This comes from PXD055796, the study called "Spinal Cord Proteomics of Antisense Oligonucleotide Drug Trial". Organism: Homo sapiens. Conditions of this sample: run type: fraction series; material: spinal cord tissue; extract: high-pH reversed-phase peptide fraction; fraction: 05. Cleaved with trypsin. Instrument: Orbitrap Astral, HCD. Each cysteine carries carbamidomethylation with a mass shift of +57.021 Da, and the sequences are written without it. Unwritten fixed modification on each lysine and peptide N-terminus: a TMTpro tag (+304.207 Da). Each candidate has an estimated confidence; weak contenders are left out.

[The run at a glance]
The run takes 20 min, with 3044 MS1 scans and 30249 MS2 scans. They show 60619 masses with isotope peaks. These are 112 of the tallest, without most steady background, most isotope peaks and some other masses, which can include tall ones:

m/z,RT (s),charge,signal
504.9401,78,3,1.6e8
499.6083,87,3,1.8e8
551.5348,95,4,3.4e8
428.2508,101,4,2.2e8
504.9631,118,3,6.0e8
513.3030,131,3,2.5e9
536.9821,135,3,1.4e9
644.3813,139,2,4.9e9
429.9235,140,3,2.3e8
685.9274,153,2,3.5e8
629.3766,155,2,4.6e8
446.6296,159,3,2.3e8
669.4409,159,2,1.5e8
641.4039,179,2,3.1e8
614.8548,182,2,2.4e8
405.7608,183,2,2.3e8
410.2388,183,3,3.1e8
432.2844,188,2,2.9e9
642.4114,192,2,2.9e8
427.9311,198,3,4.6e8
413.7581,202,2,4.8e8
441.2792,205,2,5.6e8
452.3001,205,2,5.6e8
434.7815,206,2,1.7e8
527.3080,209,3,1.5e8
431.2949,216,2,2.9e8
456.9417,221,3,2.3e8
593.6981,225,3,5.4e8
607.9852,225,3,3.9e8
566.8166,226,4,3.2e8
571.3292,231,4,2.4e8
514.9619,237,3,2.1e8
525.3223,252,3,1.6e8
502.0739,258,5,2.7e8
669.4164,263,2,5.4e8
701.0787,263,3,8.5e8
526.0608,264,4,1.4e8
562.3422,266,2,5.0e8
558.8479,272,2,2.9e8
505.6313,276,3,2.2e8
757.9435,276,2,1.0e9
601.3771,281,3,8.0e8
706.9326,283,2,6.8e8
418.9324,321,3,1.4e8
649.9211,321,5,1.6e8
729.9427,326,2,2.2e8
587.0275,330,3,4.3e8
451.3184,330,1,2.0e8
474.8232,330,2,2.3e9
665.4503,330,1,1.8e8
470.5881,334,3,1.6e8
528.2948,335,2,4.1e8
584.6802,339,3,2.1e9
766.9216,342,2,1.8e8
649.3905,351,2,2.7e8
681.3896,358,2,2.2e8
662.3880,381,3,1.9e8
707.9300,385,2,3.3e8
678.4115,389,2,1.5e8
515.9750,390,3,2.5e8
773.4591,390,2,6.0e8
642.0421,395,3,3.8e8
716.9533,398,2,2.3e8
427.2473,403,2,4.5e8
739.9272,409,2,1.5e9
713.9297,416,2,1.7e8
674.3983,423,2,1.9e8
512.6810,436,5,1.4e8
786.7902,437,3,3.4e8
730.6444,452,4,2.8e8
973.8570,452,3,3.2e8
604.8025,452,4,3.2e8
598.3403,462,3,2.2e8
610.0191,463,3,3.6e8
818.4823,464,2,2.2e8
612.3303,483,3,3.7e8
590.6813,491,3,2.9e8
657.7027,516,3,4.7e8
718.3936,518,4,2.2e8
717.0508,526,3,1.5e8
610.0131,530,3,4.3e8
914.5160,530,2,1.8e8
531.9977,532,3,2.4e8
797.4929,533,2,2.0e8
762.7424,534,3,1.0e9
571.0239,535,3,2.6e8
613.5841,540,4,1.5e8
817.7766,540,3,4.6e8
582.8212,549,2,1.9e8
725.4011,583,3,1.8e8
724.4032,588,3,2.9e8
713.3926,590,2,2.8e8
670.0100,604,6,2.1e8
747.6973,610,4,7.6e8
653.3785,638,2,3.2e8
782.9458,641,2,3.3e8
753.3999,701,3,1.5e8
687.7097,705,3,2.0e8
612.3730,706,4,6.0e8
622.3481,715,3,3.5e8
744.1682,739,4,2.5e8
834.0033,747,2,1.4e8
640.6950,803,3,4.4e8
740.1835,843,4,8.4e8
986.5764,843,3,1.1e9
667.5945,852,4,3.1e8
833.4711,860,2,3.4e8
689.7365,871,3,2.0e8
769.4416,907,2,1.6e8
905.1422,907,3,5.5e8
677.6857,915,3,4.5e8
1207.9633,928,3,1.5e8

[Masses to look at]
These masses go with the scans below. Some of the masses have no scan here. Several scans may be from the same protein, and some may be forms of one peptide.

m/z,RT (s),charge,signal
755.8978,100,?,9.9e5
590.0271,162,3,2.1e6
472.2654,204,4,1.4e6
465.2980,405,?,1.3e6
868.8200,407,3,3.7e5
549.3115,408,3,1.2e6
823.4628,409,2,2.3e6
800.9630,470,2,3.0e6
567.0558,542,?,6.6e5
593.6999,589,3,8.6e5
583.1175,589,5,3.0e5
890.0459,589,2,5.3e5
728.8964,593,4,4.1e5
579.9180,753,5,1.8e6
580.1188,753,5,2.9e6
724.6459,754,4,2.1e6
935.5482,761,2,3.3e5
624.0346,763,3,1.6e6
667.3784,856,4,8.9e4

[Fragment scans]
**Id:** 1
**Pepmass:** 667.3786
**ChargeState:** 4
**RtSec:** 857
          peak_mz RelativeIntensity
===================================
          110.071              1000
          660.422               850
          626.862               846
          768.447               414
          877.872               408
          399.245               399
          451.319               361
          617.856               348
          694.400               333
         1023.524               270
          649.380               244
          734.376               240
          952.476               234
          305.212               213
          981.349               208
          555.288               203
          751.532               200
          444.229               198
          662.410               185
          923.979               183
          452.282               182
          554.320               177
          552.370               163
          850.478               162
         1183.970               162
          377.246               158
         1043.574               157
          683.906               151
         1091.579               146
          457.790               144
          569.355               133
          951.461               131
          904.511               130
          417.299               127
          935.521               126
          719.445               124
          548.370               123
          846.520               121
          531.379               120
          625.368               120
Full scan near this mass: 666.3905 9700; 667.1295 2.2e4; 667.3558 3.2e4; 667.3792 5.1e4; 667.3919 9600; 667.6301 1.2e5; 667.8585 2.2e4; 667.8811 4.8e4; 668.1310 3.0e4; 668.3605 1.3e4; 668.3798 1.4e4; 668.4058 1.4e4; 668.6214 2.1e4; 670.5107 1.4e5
Best match: ILEHLLNDLHLEEVQDK, 90%
Ion assignments: 110.071 immonium H, 305.212 tag ion, 399.245 b4++, 451.319 y1+, 531.379 b2+, 569.355 b7++, 617.856 b8-H2O++, 626.862 b8++, 660.422 b3+, 694.400 y3+, 904.511 y5-H2O+, 935.521 y13++

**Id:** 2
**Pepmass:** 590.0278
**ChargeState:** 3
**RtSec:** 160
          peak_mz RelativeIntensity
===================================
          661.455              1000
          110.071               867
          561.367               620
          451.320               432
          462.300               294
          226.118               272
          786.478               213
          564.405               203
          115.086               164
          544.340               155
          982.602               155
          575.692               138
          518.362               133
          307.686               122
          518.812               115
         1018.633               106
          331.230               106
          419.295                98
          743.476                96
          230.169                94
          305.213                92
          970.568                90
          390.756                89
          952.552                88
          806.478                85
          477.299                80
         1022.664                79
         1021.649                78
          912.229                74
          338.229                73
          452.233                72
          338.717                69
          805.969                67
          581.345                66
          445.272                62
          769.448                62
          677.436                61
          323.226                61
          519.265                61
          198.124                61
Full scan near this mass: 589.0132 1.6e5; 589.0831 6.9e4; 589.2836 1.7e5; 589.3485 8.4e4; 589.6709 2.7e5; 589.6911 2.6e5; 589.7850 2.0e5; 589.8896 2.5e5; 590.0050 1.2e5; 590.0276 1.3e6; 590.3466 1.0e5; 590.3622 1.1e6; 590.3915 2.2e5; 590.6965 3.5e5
Best match: R[+0.9840]VPQPSHPLK, 90%
Ion assignments: 110.071 immonium H, 198.124 int(PQ-CO), 226.118 int(PQ), 305.213 tag ion, 331.230 y3++, 451.320 y1+, 462.300 b1+, 544.340 b2-NH3+, 561.367 b2+, 564.405 y2+, 661.455 y3+, 769.448 b4-NH3+, 786.478 b4+, 952.552 b6-H2O+, 970.568 b6+, 982.602 y6+

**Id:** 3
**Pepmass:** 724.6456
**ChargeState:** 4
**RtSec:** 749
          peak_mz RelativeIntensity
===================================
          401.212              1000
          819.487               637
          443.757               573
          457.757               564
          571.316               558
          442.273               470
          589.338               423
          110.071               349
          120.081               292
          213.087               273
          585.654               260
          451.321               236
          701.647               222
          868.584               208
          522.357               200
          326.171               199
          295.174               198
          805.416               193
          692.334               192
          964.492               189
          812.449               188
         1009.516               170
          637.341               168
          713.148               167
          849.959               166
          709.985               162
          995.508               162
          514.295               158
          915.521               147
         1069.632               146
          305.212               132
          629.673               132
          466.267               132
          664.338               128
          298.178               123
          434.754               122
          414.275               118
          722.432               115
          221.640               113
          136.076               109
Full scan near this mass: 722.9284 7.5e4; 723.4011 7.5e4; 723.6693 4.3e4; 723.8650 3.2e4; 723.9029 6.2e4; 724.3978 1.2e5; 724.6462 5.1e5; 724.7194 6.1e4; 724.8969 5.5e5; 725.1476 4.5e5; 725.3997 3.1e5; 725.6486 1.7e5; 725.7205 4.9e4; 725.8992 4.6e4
Best match: HFPDILNMPSELQHLPEAAK, 99%
Ion assignments: 110.071 immonium H, 120.081 immonium F, 213.087 int(PD), 221.640 b1++, 295.174 b2++, 305.212 tag ion, 326.171 int(PDI), 401.212 b4++, 414.275 a1+, 442.273 b1+, 451.321 y1+, 457.757 b5++, 514.295 b6++, 522.357 y2+, 571.316 b7++, 585.654 y13+++, 589.338 b2+, 692.334 int(PSELQH), 722.432 y4+, 812.449 y12++, 819.487 y5+, 849.959 b12++, 1069.632 y7+

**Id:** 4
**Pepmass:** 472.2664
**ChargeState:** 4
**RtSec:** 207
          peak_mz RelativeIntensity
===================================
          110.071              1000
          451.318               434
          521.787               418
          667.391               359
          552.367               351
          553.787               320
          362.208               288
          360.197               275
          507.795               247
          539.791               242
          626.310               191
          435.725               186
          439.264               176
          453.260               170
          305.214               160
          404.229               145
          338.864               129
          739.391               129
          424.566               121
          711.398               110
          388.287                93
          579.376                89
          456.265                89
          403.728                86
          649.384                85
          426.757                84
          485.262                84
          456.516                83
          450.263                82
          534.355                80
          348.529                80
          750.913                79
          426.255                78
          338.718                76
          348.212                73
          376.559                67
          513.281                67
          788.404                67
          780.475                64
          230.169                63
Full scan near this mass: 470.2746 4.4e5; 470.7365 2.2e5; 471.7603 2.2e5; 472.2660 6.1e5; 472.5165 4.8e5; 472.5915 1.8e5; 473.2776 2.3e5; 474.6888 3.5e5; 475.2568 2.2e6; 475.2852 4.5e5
Best match: RFDM[+15.9949]VHIDTK, 99%
Ion assignments: 110.071 immonium H, 305.214 tag ion, 362.208 b3++, 435.725 b4++, 450.263 y5-H2O++, 451.318 y1+, 456.265 precursor-CH4SO++++, 456.516 precursor-CH4SO++++ 13C, 485.262 b5++, 534.355 y2-H2O+, 552.367 y2+, 553.787 b6++, 649.384 y3-H2O+, 667.391 y3+, 780.475 y4+

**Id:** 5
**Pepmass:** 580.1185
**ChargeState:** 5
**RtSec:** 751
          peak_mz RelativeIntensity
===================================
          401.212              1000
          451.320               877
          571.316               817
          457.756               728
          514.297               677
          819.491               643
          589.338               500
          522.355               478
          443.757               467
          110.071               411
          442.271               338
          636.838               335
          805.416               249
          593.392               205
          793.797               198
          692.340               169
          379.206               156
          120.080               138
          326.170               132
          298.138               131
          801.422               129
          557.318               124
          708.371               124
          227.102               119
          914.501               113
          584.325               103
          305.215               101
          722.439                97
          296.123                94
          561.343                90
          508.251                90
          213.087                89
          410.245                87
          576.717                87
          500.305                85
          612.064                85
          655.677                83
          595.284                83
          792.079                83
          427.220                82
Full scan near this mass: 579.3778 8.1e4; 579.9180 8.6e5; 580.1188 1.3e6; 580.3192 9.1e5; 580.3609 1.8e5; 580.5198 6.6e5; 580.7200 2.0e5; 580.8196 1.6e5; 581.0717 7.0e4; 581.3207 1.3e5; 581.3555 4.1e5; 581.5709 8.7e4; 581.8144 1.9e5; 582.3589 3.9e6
Best match: HFPDILNMPSELQHLPEAAK with an M+1 precursor, 99%
Ion assignments: 110.071 immonium H, 120.080 immonium F, 213.087 int(PD), 227.102 int(PE), 298.138 int(PEA), 305.215 tag ion, 326.170 int(PDI), 379.206 int(LQH), 401.212 b4++, 410.245 y5++, 427.220 int(PSEL), 442.271 b1+, 451.320 y1+, 457.756 b5++, 508.251 int(ELQH), 514.297 b6++, 522.355 y2+, 561.343 a2+, 571.316 b7++, 589.338 b2+, 593.392 y3+, 636.838 b8++, 722.439 y4+, 792.079 b18+++, 801.422 b4+, 819.491 y5+, 914.501 b5+

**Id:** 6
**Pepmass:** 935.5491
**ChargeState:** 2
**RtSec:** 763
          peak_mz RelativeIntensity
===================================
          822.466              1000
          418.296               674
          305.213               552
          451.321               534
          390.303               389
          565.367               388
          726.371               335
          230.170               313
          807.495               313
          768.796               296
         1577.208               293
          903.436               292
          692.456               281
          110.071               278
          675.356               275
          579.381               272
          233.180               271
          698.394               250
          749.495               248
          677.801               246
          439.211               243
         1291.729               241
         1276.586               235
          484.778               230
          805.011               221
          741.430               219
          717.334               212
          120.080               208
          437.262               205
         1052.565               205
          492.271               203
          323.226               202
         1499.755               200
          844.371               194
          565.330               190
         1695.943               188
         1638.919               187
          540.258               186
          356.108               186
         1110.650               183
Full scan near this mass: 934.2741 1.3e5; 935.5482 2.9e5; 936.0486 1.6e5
Best match: LFQELQDLQK, 99%
Ion assignments: 120.080 immonium F, 305.213 tag ion, 390.303 a1+, 418.296 b1+, 451.321 y1+, 565.367 b2+, 579.381 y2+, 692.456 y3+, 807.495 y4+, 822.466 b4+, 1291.729 b8+

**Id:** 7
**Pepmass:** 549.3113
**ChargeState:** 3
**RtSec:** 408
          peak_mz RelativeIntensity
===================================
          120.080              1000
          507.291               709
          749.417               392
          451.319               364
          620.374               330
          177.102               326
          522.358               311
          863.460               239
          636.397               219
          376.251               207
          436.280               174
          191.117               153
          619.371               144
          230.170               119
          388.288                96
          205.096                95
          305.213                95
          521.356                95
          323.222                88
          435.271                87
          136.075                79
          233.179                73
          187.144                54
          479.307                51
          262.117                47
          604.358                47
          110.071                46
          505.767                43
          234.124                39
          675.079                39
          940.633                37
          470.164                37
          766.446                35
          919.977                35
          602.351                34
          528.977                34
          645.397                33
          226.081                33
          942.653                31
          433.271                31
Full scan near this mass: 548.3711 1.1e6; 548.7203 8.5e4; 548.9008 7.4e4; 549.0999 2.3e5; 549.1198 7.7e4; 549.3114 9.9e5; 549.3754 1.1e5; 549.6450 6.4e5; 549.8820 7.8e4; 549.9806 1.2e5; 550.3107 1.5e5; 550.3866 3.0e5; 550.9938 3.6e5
Best match: AMIENFNAK, 99%
Ion assignments: 120.080 immonium F, 234.124 int(NF-CO), 262.117 int(NF), 305.213 tag ion, 376.251 b1+, 451.319 y1+, 507.291 b2+, 522.358 y2+, 619.371 y3-NH3+, 620.374 b3+, 636.397 y3+, 749.417 b4+, 766.446 y4-NH3+, 863.460 b5+

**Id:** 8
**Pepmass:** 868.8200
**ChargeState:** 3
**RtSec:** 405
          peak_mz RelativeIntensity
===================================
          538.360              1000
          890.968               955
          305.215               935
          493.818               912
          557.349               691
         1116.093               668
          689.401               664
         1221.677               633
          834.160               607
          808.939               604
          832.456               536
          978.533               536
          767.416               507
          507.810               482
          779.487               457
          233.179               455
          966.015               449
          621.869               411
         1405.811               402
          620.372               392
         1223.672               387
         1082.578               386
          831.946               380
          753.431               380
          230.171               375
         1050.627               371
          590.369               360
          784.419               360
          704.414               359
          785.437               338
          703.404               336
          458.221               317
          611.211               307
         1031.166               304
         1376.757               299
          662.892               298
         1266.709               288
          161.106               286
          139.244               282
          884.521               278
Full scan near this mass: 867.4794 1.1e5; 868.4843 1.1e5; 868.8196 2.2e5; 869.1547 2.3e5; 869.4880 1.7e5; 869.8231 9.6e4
Best match: KYNVEYQEYLQSK, 99%
Ion assignments: 305.215 tag ion, 507.810 b3++, 538.360 y2+, 557.349 b4++, 621.869 b5++, 703.404 b6++, 779.487 y4+, 831.946 b8++, 1405.811 b6+

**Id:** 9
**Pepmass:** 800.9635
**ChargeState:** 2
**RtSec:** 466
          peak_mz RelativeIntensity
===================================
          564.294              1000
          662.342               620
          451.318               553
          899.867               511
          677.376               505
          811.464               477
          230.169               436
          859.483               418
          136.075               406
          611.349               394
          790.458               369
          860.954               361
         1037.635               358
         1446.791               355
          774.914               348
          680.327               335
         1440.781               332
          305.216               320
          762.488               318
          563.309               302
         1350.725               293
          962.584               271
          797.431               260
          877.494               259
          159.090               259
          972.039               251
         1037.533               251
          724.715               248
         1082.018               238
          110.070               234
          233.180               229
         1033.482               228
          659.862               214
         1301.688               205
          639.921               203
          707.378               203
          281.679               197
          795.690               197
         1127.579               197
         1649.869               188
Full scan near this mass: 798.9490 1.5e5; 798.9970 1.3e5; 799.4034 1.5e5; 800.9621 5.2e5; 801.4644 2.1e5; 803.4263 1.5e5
Best match: DGSLCSILK, 45%; or something unlisted, 55%
Ion assignments: 305.216 tag ion, 451.318 y1+, 564.294 b3+, 677.376 b4+, 1037.533 b7+, 1037.635 y6+

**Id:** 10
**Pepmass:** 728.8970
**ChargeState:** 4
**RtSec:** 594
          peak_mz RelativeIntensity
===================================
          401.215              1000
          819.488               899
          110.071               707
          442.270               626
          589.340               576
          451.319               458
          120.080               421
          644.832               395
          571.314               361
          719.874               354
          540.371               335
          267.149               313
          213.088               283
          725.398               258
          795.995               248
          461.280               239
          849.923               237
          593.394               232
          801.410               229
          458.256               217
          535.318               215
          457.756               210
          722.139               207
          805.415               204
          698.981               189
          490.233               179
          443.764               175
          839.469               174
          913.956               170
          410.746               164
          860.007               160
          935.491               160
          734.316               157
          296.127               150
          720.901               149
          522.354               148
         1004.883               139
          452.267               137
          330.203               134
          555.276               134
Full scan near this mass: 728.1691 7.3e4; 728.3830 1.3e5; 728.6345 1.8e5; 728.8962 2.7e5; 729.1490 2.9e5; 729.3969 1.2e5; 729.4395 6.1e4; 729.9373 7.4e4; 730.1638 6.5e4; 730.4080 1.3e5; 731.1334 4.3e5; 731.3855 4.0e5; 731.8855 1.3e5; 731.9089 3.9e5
Best match: HFPDILNM[+15.9949]PSELQHLPEAAK with an M+1 precursor, 98%
Ion assignments: 110.071 immonium H, 120.080 immonium F, 213.088 int(PD), 401.215 b4++, 442.270 b1+, 451.319 y1+, 457.756 b5++, 458.256 b5++ 13C, 522.354 y2+, 535.318 y7++, 555.276 int(PSELQ), 571.314 b7++, 589.340 b2+, 593.394 y3+, 644.832 b8++, 801.410 b4+, 819.488 y5+

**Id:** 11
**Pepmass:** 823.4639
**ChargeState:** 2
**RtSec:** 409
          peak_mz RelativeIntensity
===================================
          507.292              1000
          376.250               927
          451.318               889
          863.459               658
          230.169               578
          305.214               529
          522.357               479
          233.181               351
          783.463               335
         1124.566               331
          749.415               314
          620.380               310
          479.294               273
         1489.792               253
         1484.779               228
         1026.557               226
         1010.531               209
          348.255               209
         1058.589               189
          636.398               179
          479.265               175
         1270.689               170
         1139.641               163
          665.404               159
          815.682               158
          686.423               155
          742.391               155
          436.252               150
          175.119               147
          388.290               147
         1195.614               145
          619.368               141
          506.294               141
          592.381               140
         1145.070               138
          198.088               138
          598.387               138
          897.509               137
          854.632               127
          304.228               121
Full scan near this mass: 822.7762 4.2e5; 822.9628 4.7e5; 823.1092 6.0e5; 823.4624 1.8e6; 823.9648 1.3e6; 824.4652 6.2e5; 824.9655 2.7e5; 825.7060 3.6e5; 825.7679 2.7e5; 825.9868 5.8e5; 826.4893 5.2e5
Same neutral mass as scan 7, in a different charge state and at about the same time. The peaks in common include that scan's b1+, b2+, b3+, b4+, b5+, y1+, y2+ and y3+.
Best match: AMIENFNAK, 99%
Ion assignments: 305.214 tag ion, 348.255 a1+, 376.250 b1+, 451.318 y1+, 479.294 a2+, 507.292 b2+, 522.357 y2+, 592.381 a3+, 619.368 y3-NH3+, 620.380 b3+, 636.398 y3+, 749.415 b4+, 783.463 y4+, 863.459 b5+, 897.509 y5+, 1010.531 b6+, 1026.557 y6+, 1124.566 b7+, 1139.641 y7+, 1195.614 b8+, 1270.689 y8+

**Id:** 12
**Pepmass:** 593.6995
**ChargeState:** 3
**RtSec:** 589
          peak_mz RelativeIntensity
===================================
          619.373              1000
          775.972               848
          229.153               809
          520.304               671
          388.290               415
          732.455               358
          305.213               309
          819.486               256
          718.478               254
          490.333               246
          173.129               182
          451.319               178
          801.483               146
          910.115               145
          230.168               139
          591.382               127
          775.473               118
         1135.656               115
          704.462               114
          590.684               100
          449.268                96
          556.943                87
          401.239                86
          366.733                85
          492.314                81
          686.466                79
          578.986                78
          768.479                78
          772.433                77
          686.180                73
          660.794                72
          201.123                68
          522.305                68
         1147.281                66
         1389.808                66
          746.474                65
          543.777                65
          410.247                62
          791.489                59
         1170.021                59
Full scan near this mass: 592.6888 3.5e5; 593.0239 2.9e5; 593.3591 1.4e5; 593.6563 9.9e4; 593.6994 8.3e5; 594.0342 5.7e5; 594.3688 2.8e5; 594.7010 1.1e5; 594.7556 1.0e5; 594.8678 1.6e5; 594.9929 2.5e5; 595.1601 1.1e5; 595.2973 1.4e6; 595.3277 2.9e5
Best match: GSAVISLEGKPL, 99%
Ion assignments: 173.129 int(IS-CO), 201.123 int(IS), 229.153 y2+, 305.213 tag ion, 449.268 b2+, 490.333 int(GK), 492.314 a3+, 520.304 b3+, 619.373 b4+, 704.462 a5+, 718.478 y4+, 732.455 b5+, 775.972 b10++, 791.489 a6+, 801.483 b6-H2O+, 819.486 b6+

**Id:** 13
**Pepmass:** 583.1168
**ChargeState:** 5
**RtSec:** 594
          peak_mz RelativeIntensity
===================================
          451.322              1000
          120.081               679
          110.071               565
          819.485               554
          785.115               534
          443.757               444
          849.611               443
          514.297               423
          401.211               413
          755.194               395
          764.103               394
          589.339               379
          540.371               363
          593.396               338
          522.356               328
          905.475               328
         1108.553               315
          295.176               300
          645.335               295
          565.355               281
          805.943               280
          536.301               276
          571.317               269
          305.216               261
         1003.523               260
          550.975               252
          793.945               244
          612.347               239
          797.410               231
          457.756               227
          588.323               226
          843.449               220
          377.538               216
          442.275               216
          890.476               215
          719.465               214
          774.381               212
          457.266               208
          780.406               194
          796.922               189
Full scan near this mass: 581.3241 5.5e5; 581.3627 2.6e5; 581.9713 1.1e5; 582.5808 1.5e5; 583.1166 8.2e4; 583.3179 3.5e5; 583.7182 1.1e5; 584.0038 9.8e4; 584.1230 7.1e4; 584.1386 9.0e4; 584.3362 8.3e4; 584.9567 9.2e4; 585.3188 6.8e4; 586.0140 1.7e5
Against scan 3, this peptide measures about 15.99 Da heavier. Shared peaks include that scan's b2++, b4++, b5++, b6++, b7++, y1+, y2+ and y5+.
Best match: HFPDILNM[+15.9949]PSELQHLPEAAK, 98%
Ion assignments: 110.071 immonium H, 120.081 immonium F, 295.176 b2++, 305.216 tag ion, 401.211 b4++, 442.275 b1+, 451.322 y1+, 457.756 b5++, 514.297 b6++, 522.356 y2+, 571.317 b7++, 589.339 b2+, 593.396 y3+, 797.410 b18+++, 819.485 y5+

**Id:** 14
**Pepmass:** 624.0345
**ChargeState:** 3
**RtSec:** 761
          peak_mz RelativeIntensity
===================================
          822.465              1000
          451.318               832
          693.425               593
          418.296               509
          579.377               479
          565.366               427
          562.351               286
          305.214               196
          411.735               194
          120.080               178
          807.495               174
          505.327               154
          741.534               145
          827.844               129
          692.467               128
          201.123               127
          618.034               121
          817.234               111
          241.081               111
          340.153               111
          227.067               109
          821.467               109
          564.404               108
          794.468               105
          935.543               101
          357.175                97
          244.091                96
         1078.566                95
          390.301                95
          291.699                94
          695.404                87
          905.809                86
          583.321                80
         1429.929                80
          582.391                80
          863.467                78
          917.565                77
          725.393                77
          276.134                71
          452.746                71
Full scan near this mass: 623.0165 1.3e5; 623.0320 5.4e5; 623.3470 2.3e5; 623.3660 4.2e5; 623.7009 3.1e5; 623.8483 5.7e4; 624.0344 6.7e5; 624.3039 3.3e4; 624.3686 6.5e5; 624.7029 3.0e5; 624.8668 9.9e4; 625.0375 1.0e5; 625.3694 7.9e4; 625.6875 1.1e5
The same neutral mass as scan 6, at another charge and at about the same time. The peaks in common include scan 6's b1+, b2+, b4+, y1+, y2+, y3+ and y4+.
Best match: LFQELQDLQK, 99%
Ion assignments: 120.080 immonium F, 244.091 int(QD), 276.134 int(FQ), 305.214 tag ion, 357.175 int(LQD), 390.301 a1+, 418.296 b1+, 451.318 y1+, 562.351 y2-NH3+, 565.366 b2+, 579.377 y2+, 618.034 precursor-H2O+++, 692.467 y3+, 693.425 b3+, 794.468 a4+, 807.495 y4+, 822.465 b4+, 935.543 b5+

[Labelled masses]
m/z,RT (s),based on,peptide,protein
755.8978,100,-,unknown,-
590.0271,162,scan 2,R[+0.9840]VPQPSHPLK,DAAM2
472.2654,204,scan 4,RFDM[+15.9949]VHIDTK,DAAM2
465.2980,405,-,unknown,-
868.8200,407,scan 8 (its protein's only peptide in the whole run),KYNVEYQEYLQSK,STAMBPL1 (rests on one peptide)
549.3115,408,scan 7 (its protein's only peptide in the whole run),AMIENFNAK,NAA10 (or a close relative) (rests on one peptide)
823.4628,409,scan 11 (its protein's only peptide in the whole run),AMIENFNAK,NAA10 (or a close relative) (rests on one peptide)
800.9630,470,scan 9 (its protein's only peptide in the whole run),DGSLCSILK (only a guess),"ZNF300, if the peptide is right (rests on one peptide)"
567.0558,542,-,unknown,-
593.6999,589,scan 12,GSAVISLEGKPL,CFL1
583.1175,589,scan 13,HFPDILNM[+15.9949]PSELQHLPEAAK,DAAM2
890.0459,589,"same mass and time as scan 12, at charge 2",GSAVISLEGKPL,CFL1
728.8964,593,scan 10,HFPDILNM[+15.9949]PSELQHLPEAAK with an M+1 precursor,DAAM2
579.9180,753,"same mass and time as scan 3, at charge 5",HFPDILNMPSELQHLPEAAK,DAAM2
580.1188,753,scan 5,HFPDILNMPSELQHLPEAAK with an M+1 precursor,DAAM2
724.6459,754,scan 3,HFPDILNMPSELQHLPEAAK,DAAM2
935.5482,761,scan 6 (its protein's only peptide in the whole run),LFQELQDLQK,ARHGEF10L (rests on one peptide)
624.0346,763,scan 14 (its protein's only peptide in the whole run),LFQELQDLQK,ARHGEF10L (rests on one peptide)
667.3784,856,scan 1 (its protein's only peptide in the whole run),ILEHLLNDLHLEEVQDK,RAPGEF5 (rests on one peptide)

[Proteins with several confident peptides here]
- Scans 2, 3, 4, 5, 10 and 13: 3 peptides of Disheveled-associated activator of morphogenesis 2 (DAAM2, Q86T65). These scans cover residues 345-354, 597-606 and 852-871 of its 1068 residues.